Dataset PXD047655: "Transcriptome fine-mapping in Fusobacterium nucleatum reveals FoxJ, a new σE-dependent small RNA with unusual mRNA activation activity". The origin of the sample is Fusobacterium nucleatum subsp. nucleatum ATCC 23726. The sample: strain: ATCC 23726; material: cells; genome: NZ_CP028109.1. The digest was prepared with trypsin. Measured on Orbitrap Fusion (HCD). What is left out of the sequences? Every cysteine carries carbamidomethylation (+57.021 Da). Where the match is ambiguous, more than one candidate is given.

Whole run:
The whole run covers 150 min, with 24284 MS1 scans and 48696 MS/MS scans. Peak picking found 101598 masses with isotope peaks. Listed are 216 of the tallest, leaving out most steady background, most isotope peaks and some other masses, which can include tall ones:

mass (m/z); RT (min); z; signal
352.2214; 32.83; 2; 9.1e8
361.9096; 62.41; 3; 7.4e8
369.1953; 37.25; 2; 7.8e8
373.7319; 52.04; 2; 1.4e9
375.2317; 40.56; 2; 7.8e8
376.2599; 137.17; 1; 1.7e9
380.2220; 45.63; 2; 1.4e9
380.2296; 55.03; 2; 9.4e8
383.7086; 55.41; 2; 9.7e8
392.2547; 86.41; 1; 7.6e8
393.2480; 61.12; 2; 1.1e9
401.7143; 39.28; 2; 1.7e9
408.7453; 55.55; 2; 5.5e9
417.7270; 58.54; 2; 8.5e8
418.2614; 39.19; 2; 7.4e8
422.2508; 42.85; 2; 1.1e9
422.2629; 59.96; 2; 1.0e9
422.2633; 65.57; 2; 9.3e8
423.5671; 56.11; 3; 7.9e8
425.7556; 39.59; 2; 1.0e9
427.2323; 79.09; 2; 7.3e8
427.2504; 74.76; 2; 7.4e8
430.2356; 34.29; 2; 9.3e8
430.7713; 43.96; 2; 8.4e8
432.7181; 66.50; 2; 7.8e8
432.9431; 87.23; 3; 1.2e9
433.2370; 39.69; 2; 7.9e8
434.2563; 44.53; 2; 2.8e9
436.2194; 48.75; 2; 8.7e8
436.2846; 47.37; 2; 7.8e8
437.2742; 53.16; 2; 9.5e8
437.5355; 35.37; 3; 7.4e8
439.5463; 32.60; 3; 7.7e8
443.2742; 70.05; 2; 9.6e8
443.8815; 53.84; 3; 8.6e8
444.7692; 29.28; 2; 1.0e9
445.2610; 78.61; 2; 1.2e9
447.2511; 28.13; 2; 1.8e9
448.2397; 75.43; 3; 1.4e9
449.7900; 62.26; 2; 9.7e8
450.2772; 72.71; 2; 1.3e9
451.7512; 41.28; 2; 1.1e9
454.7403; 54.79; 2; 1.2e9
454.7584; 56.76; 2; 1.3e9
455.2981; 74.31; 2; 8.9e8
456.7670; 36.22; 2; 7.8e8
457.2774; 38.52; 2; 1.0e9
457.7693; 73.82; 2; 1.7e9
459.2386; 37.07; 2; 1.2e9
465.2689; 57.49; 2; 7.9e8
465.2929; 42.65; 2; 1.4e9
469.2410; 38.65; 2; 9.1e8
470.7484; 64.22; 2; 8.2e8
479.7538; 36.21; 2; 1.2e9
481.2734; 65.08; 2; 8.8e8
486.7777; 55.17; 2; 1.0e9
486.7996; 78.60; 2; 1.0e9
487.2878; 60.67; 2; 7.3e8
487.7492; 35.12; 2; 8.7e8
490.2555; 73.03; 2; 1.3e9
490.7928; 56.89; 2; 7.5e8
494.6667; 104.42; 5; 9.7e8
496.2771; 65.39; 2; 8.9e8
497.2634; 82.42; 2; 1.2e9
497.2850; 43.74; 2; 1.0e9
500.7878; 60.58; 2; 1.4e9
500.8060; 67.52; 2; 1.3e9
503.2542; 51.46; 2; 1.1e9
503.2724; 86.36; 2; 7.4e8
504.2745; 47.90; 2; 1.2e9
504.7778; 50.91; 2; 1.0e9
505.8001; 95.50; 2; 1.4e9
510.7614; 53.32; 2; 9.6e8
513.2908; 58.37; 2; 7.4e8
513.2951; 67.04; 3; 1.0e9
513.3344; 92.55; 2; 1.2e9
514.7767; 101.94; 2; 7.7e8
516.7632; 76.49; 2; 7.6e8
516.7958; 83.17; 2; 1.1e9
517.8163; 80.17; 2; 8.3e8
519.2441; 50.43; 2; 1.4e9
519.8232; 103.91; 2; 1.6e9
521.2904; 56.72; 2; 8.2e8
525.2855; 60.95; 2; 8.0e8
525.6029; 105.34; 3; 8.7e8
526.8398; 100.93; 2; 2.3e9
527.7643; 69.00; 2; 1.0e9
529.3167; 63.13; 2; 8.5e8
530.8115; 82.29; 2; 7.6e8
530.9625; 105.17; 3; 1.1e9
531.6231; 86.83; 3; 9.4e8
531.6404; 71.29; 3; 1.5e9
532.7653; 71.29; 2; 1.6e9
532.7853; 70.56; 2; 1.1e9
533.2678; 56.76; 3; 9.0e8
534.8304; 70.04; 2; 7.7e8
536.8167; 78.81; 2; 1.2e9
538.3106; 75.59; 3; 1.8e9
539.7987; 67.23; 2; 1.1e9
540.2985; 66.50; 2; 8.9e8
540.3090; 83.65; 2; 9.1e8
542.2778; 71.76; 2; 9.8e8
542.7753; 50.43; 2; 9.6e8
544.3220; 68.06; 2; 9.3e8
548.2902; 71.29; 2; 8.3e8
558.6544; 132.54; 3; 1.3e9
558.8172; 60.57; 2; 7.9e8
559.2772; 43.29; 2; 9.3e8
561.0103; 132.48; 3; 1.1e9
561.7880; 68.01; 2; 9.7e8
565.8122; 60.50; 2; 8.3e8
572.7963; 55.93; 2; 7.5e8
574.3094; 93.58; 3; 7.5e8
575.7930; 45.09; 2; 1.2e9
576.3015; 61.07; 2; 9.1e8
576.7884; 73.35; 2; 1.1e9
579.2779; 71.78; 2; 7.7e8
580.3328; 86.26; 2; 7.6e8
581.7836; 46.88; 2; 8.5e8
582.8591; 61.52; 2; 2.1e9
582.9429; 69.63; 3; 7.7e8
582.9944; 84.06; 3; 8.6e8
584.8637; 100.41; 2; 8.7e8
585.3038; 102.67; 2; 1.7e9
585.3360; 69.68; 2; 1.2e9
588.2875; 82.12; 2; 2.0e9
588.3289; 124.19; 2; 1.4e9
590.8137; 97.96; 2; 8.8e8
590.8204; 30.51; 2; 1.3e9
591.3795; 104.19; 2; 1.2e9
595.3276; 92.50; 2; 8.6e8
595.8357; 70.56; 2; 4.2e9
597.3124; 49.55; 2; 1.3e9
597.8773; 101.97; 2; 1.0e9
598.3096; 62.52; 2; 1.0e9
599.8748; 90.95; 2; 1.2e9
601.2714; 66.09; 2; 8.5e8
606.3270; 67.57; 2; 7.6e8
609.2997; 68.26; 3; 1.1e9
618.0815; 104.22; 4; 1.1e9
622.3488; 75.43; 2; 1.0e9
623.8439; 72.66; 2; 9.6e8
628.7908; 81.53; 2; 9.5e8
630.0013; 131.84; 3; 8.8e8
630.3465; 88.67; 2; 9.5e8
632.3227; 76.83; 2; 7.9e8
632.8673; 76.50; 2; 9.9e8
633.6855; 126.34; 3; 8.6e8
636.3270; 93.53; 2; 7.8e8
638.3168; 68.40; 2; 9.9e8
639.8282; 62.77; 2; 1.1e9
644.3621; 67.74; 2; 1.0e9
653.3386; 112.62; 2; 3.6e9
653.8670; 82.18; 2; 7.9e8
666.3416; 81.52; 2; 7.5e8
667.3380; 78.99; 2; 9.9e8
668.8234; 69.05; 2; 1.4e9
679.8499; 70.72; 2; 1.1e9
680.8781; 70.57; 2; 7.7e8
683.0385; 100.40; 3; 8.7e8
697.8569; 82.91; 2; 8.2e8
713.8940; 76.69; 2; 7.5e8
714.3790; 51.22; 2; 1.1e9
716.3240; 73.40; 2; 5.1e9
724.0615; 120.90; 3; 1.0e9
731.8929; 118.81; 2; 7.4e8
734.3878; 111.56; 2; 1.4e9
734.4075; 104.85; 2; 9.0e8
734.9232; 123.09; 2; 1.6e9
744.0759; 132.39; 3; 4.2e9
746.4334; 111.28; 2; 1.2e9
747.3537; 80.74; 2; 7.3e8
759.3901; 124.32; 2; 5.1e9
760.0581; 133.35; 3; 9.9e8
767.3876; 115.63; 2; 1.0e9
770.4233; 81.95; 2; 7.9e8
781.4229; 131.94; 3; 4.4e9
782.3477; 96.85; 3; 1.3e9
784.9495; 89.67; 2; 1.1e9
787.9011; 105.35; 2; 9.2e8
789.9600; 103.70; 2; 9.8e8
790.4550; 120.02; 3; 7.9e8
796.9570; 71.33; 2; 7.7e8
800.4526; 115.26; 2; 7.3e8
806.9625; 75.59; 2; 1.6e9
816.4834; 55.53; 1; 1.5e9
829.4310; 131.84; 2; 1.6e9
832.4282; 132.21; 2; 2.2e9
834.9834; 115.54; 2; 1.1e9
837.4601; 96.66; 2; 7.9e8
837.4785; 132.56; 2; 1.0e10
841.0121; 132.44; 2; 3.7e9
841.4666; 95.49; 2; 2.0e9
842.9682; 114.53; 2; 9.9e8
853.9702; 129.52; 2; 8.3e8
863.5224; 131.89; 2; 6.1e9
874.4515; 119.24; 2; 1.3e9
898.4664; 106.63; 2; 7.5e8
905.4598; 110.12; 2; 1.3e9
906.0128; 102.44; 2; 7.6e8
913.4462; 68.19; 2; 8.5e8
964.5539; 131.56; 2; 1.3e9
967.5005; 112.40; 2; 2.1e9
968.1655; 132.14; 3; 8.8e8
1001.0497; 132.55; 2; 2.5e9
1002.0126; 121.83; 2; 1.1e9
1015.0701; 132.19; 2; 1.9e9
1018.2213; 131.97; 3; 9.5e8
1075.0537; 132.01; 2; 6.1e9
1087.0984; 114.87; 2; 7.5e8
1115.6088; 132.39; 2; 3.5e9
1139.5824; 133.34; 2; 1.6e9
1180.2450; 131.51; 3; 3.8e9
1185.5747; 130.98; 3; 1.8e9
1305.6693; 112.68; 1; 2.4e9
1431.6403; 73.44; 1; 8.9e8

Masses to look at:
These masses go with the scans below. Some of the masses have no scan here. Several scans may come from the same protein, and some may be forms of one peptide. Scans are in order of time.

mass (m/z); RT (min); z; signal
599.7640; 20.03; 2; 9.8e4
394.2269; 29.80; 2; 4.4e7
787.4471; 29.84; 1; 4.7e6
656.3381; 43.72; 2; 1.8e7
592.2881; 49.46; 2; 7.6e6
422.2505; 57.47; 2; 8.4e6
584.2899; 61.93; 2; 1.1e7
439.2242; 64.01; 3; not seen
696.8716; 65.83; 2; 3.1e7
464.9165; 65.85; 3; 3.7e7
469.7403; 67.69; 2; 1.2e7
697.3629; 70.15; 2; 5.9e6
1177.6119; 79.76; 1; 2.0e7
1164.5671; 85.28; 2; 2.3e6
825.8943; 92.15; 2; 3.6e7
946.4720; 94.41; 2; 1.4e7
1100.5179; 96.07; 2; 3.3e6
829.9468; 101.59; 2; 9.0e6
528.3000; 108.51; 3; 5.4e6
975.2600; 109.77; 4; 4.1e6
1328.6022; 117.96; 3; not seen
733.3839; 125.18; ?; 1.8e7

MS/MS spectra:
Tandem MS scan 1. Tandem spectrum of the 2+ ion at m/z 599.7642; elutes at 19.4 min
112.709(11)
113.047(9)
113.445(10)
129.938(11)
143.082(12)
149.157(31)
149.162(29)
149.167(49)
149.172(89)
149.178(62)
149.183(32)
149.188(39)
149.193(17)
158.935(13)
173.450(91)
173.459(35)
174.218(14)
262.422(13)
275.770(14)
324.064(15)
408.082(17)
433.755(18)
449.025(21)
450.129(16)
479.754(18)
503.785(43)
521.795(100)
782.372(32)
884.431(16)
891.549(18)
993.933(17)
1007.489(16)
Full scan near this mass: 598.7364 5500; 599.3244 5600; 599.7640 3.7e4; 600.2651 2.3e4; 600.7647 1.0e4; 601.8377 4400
Peak identities: 782.372 is y7, 143.082 is b2
What it could be:
* AANCTNTTM[Oxidation]AK (confidence 60%)
Source protein: Ribose-5-phosphate isomerase B (rpiB, D5RCQ0), if the peptide is right

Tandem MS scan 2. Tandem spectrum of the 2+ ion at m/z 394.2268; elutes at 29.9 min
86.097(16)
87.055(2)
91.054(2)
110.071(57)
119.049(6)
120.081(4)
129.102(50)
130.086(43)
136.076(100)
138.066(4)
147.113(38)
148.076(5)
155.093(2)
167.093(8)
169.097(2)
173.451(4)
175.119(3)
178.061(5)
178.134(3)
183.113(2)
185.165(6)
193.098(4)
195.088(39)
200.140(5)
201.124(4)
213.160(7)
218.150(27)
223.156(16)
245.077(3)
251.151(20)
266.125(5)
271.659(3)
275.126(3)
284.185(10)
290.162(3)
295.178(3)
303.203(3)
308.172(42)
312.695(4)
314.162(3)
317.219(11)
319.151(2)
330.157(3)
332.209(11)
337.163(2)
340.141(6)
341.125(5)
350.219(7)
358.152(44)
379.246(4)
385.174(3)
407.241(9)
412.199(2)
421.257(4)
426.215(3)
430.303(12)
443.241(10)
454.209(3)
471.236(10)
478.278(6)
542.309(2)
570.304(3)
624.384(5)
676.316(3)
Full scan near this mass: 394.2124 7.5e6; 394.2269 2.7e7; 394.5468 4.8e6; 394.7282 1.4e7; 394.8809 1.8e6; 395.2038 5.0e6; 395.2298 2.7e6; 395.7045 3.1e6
Peak identities: 147.113 is y1, 218.150 is y2, 317.219 is y3, 430.303 is y4, 284.185 is y5++, 624.384 is y6, 312.695 is y6++, 358.152 is b3, 471.236 is b4, 570.304 is b5, 129.102 is y1-H2O, 130.086 is y1-NH3, 200.140 is y2-H2O, 201.124 is y2-NH3, 340.141 is b3-H2O, 193.098 is a2, 330.157 is a3, 443.241 is a4, 542.309 is a5, 167.093 is internal-GH-CO, 185.165 is internal-LV-CO, 195.088 is internal-GH, 213.160 is internal-LV, 223.156 is internal-HL-CO, 251.151 is internal-HL, 308.172 is internal-GHL, 350.219 is internal-HLV, 407.241 is internal-GHLV, 421.257 is internal-HLVA, 86.097 is Imm-L/I, 110.071 is Imm-H, 136.076 is Imm-Y
What it could be:
* YGHLVAK (confidence 99%)
Source protein: Ribose-5-phosphate isomerase B (rpiB, D5RCQ0)

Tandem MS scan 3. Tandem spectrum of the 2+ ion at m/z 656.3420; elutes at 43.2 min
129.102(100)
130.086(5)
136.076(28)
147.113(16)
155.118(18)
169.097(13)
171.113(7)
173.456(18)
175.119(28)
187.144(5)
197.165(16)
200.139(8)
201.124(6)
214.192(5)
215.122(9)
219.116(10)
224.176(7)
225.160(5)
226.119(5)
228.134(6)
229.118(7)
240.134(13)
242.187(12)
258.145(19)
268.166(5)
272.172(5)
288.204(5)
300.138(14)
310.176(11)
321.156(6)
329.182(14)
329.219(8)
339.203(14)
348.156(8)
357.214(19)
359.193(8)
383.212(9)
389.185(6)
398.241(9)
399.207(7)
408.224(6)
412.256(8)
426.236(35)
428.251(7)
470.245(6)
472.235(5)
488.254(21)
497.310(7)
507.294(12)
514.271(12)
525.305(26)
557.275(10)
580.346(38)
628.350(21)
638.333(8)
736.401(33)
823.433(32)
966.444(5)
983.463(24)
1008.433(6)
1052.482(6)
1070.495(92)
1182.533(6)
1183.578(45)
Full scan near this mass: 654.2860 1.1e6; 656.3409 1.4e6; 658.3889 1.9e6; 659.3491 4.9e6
Peak identities: 175.119 is y1, 736.401 is y6, 823.433 is y7, 983.463 is y8, 1070.495 is y9, 1183.578 is y10, 242.187 is b2, 329.219 is b3, 321.156 is y2-NH3, 966.444 is y8-NH3, 1052.482 is y9-H2O, 224.176 is b2-H2O, 225.160 is b2-NH3, 214.192 is a2, 136.076 is Imm-Y
What it could be:
* KLSCSPTTVYR (confidence 99%)
Source protein: YheO-like protein (HMPREF0397_1801, D5RF16)

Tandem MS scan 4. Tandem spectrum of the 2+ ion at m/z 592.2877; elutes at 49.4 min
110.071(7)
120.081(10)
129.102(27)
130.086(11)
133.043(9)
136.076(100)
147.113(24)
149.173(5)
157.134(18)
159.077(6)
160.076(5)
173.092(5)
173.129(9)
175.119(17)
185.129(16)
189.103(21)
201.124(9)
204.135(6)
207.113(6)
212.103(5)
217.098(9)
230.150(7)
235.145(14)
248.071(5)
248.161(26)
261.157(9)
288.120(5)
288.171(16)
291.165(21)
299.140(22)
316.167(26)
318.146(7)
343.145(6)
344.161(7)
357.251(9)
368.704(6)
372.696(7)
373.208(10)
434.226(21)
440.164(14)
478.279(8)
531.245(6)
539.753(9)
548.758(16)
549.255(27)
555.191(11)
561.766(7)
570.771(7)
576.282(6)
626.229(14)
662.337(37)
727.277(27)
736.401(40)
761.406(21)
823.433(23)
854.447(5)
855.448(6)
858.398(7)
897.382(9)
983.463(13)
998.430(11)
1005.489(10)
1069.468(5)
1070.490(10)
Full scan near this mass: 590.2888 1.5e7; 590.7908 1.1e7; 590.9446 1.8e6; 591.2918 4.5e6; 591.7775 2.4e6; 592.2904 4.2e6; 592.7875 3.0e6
Against scan 3, this peptide measures about 128.11 Da lighter. Shared peaks include that scan's y1, y6, y7, y8 and y9.
Peak identities: 175.119 is y1, 736.401 is y6, 368.704 is y6++, 823.433 is y7, 983.463 is y8, 1070.490 is y9, 201.124 is b2, 343.145 is b3-H2O, 173.129 is a2, 133.043 is Imm-C(cam), 136.076 is Imm-Y
What it could be:
* LSCSPTTVYR (confidence 90%)
Source protein: YheO-like protein (HMPREF0397_1801, D5RF16)

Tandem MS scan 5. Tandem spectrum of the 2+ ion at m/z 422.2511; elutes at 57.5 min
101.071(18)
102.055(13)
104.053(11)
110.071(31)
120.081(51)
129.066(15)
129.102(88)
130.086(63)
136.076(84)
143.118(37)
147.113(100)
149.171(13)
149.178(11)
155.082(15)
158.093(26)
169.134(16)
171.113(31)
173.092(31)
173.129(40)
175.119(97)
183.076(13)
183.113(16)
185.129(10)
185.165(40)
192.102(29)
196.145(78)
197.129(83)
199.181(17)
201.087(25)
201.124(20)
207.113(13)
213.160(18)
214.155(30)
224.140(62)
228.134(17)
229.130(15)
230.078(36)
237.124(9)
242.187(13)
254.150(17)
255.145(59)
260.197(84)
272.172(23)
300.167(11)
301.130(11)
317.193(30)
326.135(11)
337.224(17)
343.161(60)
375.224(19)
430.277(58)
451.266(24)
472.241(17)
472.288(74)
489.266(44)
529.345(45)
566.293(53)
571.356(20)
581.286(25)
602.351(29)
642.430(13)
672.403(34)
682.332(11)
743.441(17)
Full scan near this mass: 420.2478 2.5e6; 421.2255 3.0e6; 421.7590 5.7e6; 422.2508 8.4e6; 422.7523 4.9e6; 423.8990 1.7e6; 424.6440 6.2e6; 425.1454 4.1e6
Peak identities: 147.113 is y1, 260.197 is y2, 375.224 is y3, 489.266 is y4, 602.351 is y5, 129.102 is y1-H2O, 130.086 is y1-NH3, 242.187 is y2-H2O, 472.241 is y4-NH3, 224.140 is b2-H2O, 337.224 is b3-H2O, 451.266 is b4-H2O, 566.293 is b5-H2O, 101.071 is a1, 214.155 is a2, 343.161 is internal-IND
What it could be:
* QLINDLK (confidence 98%)
Source protein: Uncharacterized protein (HMPREF0397_0731, D5RBZ6)

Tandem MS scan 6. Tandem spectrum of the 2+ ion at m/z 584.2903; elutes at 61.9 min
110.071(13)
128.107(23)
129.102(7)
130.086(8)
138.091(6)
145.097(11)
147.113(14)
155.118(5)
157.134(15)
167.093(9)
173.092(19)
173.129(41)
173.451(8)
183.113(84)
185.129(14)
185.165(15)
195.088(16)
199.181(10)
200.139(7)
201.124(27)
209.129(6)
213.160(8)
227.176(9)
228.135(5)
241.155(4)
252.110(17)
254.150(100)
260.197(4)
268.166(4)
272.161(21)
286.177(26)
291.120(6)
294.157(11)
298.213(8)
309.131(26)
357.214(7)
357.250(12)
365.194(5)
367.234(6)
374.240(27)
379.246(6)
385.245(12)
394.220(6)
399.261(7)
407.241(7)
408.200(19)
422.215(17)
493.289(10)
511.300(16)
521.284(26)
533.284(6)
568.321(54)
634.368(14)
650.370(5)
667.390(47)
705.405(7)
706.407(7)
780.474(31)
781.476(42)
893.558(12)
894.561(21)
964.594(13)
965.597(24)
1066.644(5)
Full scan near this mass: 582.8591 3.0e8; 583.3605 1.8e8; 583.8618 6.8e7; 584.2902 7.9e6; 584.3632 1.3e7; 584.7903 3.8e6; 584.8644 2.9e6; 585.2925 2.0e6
Peak identities: 147.113 is y1, 213.160 is b2, 129.102 is y1-H2O, 130.086 is y1-NH3, 291.120 is y4-NH3++, 185.165 is a2
What it could be:
* IVELDYCQK (confidence 90%)
Source protein: Transcriptional regulator, GntR family (HMPREF0397_0649, D5RBR4)
Likely co-fragmented peptide: VTALLVGHNIK/2 at m/z 582.86, with 201.124 is b2, 260.197 is y2, 272.161 is b3, 374.240 is y3, 385.245 is b4, 511.300 is y4, 568.321 is y5, 667.390 is y6, 780.474 is y7, 893.558 is y8, 964.594 is y9

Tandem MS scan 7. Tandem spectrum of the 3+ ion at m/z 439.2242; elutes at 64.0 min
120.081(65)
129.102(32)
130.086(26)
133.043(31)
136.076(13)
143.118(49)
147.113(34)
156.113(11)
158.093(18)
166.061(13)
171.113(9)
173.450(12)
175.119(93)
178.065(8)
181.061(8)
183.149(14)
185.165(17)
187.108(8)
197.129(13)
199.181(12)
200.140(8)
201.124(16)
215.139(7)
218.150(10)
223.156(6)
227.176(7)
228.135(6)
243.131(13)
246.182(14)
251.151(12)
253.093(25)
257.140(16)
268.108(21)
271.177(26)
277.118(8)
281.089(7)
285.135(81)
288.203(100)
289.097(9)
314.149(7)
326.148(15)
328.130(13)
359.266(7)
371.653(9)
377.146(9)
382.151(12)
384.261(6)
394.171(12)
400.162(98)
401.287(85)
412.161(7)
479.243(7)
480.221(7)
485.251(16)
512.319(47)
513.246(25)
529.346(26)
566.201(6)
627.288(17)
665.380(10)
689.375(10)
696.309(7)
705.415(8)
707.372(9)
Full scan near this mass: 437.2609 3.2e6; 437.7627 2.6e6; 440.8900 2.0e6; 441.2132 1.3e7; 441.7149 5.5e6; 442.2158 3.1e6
Peak identities: 175.119 is y1, 288.203 is y2, 401.287 is y3, 529.346 is y4, 689.375 is y5, 285.135 is b2, 400.162 is b3, 513.246 is b4, 627.288 is b5, 314.149 is b5++, 158.093 is y1-NH3, 271.177 is y2-NH3, 384.261 is y3-NH3, 512.319 is y4-NH3, 382.151 is b3-H2O, 257.140 is a2, 485.251 is a4, 199.181 is internal-IL-CO, 200.140 is internal-IN-CO, 227.176 is internal-IL, 228.135 is internal-IN, 253.093 is internal-HD, 289.097 is internal-CQ, 480.221 is internal-HDIN, 120.081 is Imm-F, 133.043 is Imm-C(cam)
What it could be:
* FHDINCQILR (confidence 99%)
Source protein: YheO-like protein (HMPREF0397_1801, D5RF16)

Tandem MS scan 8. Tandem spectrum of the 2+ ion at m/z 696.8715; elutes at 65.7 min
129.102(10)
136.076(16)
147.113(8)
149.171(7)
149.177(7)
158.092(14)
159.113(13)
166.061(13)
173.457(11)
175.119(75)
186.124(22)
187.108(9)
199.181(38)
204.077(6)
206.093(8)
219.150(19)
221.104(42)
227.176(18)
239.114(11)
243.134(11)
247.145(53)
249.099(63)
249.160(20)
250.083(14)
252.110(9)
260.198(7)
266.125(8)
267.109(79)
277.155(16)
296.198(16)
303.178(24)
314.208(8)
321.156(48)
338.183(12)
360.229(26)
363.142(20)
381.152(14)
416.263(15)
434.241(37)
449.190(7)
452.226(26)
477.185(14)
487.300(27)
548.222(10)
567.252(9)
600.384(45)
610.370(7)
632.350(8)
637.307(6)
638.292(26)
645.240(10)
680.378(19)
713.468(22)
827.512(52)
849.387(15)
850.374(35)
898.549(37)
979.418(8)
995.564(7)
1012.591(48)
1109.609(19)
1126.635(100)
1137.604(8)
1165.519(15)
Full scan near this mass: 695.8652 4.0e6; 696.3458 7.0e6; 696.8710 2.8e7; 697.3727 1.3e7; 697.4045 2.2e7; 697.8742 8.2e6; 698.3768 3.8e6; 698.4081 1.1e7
Peak identities: 175.119 is y1, 303.178 is y3, 416.263 is y4, 487.300 is y5, 600.384 is y6, 713.468 is y7, 827.512 is y8, 898.549 is y9, 1012.591 is y10, 1126.635 is y11, 632.350 is y12++, 267.109 is b2, 381.152 is b3, 158.092 is y1-NH3, 995.564 is y10-NH3, 1109.609 is y11-NH3, 249.099 is b2-H2O, 363.142 is b3-H2O, 477.185 is b4-H2O, 548.222 is b5-H2O, 239.114 is a2, 199.181 is internal-IL-CO, 227.176 is internal-IL, 252.110 is internal-HN
What it could be:
* EHNNANILALGAR (confidence 99%)
Source protein: Ribose-5-phosphate isomerase B (rpiB, D5RCQ0)

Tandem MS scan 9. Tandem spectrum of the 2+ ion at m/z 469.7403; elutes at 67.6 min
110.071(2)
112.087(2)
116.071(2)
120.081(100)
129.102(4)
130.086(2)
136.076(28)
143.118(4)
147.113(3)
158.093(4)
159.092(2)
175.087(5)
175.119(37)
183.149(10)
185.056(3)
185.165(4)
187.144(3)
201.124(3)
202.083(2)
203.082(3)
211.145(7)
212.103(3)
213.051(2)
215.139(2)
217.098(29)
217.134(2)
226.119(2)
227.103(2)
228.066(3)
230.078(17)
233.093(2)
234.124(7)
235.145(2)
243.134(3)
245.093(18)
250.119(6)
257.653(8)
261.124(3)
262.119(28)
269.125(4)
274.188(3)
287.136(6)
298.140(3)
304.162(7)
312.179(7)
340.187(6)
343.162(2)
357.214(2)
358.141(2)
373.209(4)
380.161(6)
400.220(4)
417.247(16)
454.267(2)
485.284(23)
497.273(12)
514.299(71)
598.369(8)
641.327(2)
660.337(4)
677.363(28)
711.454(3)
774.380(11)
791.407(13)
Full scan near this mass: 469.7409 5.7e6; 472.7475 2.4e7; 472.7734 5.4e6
Peak identities: 175.119 is y1, 304.162 is y2, 417.247 is y3, 514.299 is y4, 257.653 is y4++, 677.363 is y5, 791.407 is y6, 262.119 is b2, 158.093 is y1-NH3, 287.136 is y2-NH3, 400.220 is y3-NH3, 497.273 is y4-NH3, 660.337 is y5-NH3, 774.380 is y6-NH3, 245.093 is b2-NH3, 234.124 is a2, 183.149 is internal-PL-CO, 211.145 is internal-PL, 215.139 is internal-LE-CO, 243.134 is internal-LE, 261.124 is internal-YP, 340.187 is internal-PLE, 112.087 is Imm-R-NH3, 120.081 is Imm-F, 136.076 is Imm-Y
What it could be:
* FNYPLER (confidence 99%)
Source protein: YheO-like protein (HMPREF0397_1801, D5RF16)

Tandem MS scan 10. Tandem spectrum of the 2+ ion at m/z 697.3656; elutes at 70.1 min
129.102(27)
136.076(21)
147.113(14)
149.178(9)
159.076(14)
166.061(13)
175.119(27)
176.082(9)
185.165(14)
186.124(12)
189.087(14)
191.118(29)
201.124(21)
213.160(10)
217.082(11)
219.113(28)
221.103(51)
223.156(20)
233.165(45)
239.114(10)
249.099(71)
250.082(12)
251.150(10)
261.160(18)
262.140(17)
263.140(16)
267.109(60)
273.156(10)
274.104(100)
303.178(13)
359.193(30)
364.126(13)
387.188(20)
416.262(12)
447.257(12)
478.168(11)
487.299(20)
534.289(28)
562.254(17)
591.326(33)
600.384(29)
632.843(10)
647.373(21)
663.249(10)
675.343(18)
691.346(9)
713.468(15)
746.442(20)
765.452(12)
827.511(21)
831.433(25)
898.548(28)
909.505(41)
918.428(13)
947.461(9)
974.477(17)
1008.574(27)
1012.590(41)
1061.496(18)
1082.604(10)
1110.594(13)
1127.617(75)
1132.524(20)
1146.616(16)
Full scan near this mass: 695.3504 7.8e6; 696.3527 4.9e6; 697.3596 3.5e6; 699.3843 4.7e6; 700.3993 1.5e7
Compared with scan 8, this peptide measures about 0.99 Da heavier. The peaks in common include scan 8's y3, y4, y5, y6, y7, y8, y9 and y10. Moved by the same mass, divided by the ion's charge: scan 8's y11 to 1127.617, y12++ to 632.843.
Peak identities: 175.119 is y1, 303.178 is y3, 416.262 is y4, 487.299 is y5, 600.384 is y6, 713.468 is y7, 827.511 is y8, 898.548 is y9, 1012.590 is y10, 1127.617 is y11, 632.843 is y12++, 267.109 is b2, 1110.594 is y11-NH3, 249.099 is b2-H2O, 364.126 is b3-H2O, 478.168 is b4-H2O, 663.249 is b6-H2O, 239.114 is a2
What it could be:
* EHN[Deamidated]NANILALGAR (confidence 99%)
Source protein: Ribose-5-phosphate isomerase B (rpiB, D5RCQ0)

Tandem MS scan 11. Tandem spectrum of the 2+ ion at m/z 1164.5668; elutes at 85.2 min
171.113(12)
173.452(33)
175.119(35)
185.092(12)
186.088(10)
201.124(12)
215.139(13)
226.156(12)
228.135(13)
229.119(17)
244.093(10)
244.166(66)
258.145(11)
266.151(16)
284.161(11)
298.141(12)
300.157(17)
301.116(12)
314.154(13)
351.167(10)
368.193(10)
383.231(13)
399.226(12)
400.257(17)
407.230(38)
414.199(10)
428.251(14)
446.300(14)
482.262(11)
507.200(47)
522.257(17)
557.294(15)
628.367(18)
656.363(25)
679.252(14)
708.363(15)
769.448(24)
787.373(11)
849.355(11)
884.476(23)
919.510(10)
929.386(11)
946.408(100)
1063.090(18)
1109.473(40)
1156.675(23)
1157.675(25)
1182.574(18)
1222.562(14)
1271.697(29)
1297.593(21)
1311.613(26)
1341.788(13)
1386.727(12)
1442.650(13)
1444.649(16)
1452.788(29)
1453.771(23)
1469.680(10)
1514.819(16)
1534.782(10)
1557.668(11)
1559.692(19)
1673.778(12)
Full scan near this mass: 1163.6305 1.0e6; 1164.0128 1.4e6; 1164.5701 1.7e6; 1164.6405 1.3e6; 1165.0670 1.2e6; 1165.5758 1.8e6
Peak identities: 244.166 is y2, 407.230 is y3, 522.257 is y4, 708.363 is y6, 1297.593 is y12, 1444.649 is y13, 1559.692 is y14, 258.145 is b2, 428.251 is b4, 557.294 is b5, 656.363 is b6, 769.448 is b7, 884.476 is b8, 226.156 is y2-H2O, 1222.562 is y11-H2O, 298.141 is b3-NH3, 400.257 is a4, 628.367 is a6, 300.157 is internal-EGI, 399.226 is internal-GIEV
What it could be:
* KEGIEVIDFGTNSTESVDYPK (confidence 99%)
Source protein: Ribose-5-phosphate isomerase B (rpiB, D5RCQ0)

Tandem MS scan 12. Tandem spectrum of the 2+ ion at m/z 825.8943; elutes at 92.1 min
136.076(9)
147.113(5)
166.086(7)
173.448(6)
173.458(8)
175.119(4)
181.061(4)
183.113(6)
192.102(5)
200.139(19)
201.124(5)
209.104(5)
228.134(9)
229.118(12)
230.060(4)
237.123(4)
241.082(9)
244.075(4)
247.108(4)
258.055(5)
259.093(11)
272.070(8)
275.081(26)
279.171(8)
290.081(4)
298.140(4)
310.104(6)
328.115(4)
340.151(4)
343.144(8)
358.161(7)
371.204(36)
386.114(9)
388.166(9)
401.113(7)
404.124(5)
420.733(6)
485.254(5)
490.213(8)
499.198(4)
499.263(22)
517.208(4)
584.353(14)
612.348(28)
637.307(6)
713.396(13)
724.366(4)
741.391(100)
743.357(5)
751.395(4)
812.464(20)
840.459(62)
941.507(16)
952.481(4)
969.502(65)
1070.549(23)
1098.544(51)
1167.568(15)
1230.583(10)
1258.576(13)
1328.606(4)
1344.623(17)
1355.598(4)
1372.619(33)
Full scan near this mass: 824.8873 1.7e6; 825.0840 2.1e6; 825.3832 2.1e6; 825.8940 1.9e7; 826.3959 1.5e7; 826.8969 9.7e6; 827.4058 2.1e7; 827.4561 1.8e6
Peak identities: 166.086 is y1, 279.171 is y2, 371.204 is b3, 499.263 is b4, 612.348 is b5, 741.391 is b6, 840.459 is b7, 420.733 is b7++, 969.502 is b8, 485.254 is b8++, 1098.544 is b9, 1258.576 is b10, 1372.619 is b11, 743.357 is b12++, 724.366 is b6-NH3, 952.481 is b8-NH3, 1355.598 is b11-NH3, 584.353 is a5, 713.396 is a6, 812.464 is a7, 941.507 is a8, 1070.549 is a9, 1230.583 is a10, 1344.623 is a11, 200.139 is internal-NL-CO, 201.124 is internal-EV-CO, 228.134 is internal-NL, 229.118 is internal-EV, 241.082 is internal-EE-H2O, 259.093 is internal-EE, 272.070 is internal-EC-H2O, 275.081 is internal-CN, 290.081 is internal-EC, 340.151 is internal-EVE-H2O, 358.161 is internal-EVE, 386.114 is internal-ECN-H2O, 388.166 is internal-CNL, 404.124 is internal-ECN, 517.208 is internal-ECNL
What it could be:
* RVDQIEVEECNLF (confidence 99%)
Source protein: Ribose-5-phosphate isomerase B (rpiB, D5RCQ0)

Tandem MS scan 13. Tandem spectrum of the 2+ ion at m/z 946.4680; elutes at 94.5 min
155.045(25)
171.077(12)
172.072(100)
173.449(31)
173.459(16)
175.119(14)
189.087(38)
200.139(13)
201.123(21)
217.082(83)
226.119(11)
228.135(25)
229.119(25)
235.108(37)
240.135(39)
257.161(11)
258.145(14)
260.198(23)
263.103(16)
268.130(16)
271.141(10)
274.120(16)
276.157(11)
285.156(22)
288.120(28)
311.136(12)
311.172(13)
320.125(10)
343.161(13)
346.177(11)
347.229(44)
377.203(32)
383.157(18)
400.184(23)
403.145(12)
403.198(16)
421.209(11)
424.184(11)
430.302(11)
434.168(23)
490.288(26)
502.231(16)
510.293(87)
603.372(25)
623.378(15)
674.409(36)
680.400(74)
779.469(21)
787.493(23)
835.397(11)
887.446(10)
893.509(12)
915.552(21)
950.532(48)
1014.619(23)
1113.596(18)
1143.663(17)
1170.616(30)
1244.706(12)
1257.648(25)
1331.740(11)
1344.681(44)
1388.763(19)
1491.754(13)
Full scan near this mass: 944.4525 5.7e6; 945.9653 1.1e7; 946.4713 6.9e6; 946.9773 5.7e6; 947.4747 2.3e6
Peak identities: -
What it could be: not identified
Part of the spectrum fits: GNIDFSSGYGNVGIYSIK/2 at m/z 945.97, with 172.072 is b2, 260.198 is y2, 285.156 is b3, 347.229 is y3, 400.184 is b4, 510.293 is y4, 623.378 is y5, 680.400 is y6, 779.469 is y7, 893.509 is y8, 950.532 is y9, 1113.596 is y10, 1170.616 is y11, 1257.648 is y12, 1344.681 is y13, 1491.754 is y14

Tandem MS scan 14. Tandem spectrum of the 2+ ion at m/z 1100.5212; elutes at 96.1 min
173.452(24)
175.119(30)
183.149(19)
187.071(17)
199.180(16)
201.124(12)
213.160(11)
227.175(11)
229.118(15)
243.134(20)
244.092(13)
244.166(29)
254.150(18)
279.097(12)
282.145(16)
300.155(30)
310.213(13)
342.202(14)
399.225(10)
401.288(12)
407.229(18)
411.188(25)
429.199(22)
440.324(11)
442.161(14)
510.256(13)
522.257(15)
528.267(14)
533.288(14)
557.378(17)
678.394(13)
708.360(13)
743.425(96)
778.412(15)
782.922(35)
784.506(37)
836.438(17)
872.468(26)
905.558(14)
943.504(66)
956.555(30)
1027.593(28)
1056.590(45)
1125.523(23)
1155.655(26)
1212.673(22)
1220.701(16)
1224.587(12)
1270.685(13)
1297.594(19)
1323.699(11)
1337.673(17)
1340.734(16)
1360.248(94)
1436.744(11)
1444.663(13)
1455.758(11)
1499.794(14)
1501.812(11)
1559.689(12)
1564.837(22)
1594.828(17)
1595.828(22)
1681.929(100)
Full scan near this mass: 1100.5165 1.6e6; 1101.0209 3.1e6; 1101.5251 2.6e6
Relative to scan 11, the neutral mass is about 128.09 Da lighter. The peaks in common include that scan's y2, y3, y4, y6, y12, y13 and y14. Moved by the same mass: scan 11's b4 to 300.155 (b3 here), b5 to 429.199 (b4 here), b6 to 528.267 (b5 here).
Peak identities: 244.166 is y2, 407.229 is y3, 522.257 is y4, 708.360 is y6, 1297.594 is y12, 1444.663 is y13, 1559.689 is y14, 187.071 is b2, 300.155 is b3, 429.199 is b4, 528.267 is b5, 282.145 is b3-H2O, 411.188 is b4-H2O, 510.256 is b5-H2O
What it could be:
* EGIEVIDFGTNSTESVDYPK (confidence 99%)
Source protein: Ribose-5-phosphate isomerase B (rpiB, D5RCQ0)

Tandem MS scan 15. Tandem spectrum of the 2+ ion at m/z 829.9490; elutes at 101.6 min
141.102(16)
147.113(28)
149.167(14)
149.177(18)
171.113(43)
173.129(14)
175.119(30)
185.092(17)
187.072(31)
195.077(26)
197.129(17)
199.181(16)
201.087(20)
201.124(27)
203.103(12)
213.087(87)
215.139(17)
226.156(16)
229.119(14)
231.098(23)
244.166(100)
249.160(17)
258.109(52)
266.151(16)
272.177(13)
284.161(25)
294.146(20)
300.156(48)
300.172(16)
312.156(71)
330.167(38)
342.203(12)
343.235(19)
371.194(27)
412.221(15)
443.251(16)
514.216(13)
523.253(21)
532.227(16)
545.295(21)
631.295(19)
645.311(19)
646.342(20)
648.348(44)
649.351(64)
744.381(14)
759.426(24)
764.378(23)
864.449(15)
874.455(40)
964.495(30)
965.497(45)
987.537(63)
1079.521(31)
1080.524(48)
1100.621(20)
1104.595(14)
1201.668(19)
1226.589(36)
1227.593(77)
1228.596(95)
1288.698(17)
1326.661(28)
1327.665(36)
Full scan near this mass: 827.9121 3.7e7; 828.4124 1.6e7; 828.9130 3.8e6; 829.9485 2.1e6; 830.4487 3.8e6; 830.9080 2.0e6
Peak identities: 147.113 is y1, 244.166 is y2, 343.235 is y3, 545.295 is y5, 646.342 is y6, 759.426 is y7, 874.455 is y8, 987.537 is y9, 1100.621 is y10, 1201.668 is y11, 1288.698 is y12, 171.113 is b2, 300.156 is b3, 371.194 is b4, 226.156 is y2-H2O, 258.109 is internal-GEA, 312.156 is internal-DVP, 330.167 is internal-DLT, 342.203 is internal-IID, 443.251 is internal-TIID
What it could be:
* LGEASTIIDLTSDVPK (confidence 99%)
Source protein: L-threonylcarbamoyladenylate synthase (sua, D5RDG0)

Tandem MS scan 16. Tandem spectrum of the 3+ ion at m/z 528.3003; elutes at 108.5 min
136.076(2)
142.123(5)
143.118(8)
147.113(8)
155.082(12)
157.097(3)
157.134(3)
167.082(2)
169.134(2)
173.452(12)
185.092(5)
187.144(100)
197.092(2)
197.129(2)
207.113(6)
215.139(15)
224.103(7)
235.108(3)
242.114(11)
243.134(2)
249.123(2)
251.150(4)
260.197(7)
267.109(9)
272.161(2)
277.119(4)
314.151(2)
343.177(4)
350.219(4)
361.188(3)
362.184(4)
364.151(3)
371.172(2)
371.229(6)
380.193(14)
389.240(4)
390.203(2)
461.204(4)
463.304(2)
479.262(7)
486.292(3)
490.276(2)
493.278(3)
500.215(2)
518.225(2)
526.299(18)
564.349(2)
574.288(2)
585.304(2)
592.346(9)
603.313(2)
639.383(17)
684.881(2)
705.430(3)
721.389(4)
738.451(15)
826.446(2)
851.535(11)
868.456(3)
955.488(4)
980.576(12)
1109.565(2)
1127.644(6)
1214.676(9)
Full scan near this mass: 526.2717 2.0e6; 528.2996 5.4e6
Peak identities: 147.113 is y1, 260.197 is y2, 389.240 is y3, 526.299 is y4, 639.383 is y5, 738.451 is y6, 851.535 is y7, 980.576 is y8, 1127.644 is y9, 1214.676 is y10, 684.881 is y12++, 215.139 is b2, 272.161 is b3, 603.313 is b6, 371.229 is y3-H2O, 197.129 is b2-H2O, 585.304 is b6-H2O, 187.144 is a2, 155.082 is internal-GP, 157.097 is internal-PS-CO, 167.082 is internal-PS-H2O, 185.092 is internal-PS, 207.113 is internal-SF-CO, 224.103 is internal-GPS-H2O, 235.108 is internal-SF, 242.114 is internal-GPS, 243.134 is internal-EI, 249.123 is internal-FE-CO, 251.150 is internal-LH, 267.109 is internal-HE, 277.119 is internal-FE, 350.219 is internal-VLH, 362.184 is internal-LHE-H2O, 364.151 is internal-SFE, 380.193 is internal-LHE, 390.203 is internal-FEI, 461.204 is internal-PSFE, 463.304 is internal-IVLH, 479.262 is internal-VLHE, 493.278 is internal-LHEI, 574.288 is internal-PSFEI
What it could be:
* TLGPSFEIVLHEIK (confidence 99%)
Source protein: YheO-like protein (HMPREF0397_1801, D5RF16)

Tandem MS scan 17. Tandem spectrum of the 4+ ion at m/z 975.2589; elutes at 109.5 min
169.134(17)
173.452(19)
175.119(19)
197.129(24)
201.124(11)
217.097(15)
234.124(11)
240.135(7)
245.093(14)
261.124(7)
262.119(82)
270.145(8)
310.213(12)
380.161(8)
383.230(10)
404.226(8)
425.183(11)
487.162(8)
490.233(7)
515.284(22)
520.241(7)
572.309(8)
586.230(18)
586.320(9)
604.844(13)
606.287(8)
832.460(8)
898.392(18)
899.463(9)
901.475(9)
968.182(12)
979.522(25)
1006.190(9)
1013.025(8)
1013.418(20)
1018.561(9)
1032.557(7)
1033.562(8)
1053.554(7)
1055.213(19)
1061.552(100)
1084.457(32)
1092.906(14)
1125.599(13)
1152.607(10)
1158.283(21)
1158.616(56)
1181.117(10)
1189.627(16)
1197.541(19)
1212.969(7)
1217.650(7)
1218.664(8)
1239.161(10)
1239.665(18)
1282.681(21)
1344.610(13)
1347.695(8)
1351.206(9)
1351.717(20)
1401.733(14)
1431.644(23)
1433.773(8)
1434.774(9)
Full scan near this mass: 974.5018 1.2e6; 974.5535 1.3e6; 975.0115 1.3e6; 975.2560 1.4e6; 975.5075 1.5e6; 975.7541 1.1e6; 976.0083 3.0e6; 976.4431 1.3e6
Peak identities: -
What it could be: none found

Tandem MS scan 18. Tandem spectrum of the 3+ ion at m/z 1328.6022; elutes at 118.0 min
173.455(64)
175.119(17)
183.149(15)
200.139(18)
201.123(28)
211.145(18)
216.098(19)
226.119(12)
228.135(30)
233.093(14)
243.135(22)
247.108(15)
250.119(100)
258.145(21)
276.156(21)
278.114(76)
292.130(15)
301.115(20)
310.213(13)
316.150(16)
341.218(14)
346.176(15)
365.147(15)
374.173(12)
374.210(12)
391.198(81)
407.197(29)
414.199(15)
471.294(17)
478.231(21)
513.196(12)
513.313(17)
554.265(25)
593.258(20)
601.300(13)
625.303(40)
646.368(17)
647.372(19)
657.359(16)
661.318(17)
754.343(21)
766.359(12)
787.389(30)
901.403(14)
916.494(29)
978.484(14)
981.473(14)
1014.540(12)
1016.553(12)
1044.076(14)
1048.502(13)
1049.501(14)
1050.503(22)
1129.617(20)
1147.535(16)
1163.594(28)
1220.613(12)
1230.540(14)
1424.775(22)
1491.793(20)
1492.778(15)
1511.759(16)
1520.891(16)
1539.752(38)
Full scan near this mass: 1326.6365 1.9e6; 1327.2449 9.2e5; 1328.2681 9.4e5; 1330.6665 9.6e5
Peak identities: 276.156 is y2, 407.197 is y3, 554.265 is y4, 625.303 is y5, 754.343 is y6, 981.473 is y8, 278.114 is b2, 391.198 is b3, 478.231 is b4, 593.258 is b5, 258.145 is y2-H2O, 374.173 is b3-NH3, 250.119 is a2, 316.150 is internal-LSD, 341.218 is internal-NIL, 365.147 is internal-SYN
What it could be:
* NYLSDISYNILVDENKDQSNEENSTDNIEAFMEK at M+2 (confidence 70%)
Source protein: YheO-like protein (HMPREF0397_1801, D5RF16), if the peptide is right

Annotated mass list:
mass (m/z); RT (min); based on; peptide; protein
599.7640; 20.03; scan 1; AANCTNTTM[Oxidation]AK (uncertain); rpiB, if the peptide is right
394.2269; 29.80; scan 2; YGHLVAK; rpiB
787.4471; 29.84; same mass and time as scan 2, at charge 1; YGHLVAK; rpiB
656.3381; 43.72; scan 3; KLSCSPTTVYR; YheO-like protein (D5RF16)
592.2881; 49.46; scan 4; LSCSPTTVYR; YheO-like protein (D5RF16)
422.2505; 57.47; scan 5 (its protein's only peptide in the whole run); QLINDLK; Uncharacterized protein (D5RBZ6) (rests on one peptide)
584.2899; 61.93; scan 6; IVELDYCQK; Transcriptional regulator, GntR family (D5RBR4)
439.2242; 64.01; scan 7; FHDINCQILR; YheO-like protein (D5RF16)
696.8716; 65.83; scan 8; EHNNANILALGAR; rpiB
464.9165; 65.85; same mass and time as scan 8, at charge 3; EHNNANILALGAR; rpiB
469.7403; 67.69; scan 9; FNYPLER; YheO-like protein (D5RF16)
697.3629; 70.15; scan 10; EHN[Deamidated]NANILALGAR; rpiB
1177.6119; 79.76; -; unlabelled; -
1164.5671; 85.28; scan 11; KEGIEVIDFGTNSTESVDYPK; rpiB
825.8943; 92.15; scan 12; RVDQIEVEECNLF; rpiB
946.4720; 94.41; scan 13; unlabelled; -
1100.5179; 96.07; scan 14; EGIEVIDFGTNSTESVDYPK; rpiB
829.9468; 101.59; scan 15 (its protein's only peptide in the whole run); LGEASTIIDLTSDVPK; sua (rests on one peptide)
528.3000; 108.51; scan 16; TLGPSFEIVLHEIK; YheO-like protein (D5RF16)
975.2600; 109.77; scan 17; unlabelled; -
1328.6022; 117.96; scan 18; NYLSDISYNILVDENKDQSNEENSTDNIEAFMEK at M+2 (uncertain); YheO-like protein (D5RF16), if the peptide is right
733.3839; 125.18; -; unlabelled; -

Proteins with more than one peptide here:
- Scans 2, 8, 10, 11, 12 and 14: 5 peptides of Ribose-5-phosphate isomerase B (rpiB, D5RCQ0). These scans cover residues 25-52, 98-110 and 137-149 of its 149 residues. Scan 1 may belong here too.
- Scans 3, 4, 7, 9 and 16: 5 peptides of YheO-like protein (HMPREF0397_1801, D5RF16). These scans cover residues 19-32, 113-122, 174-180 and 211-221 of its 229 residues. Scan 18 may belong here too.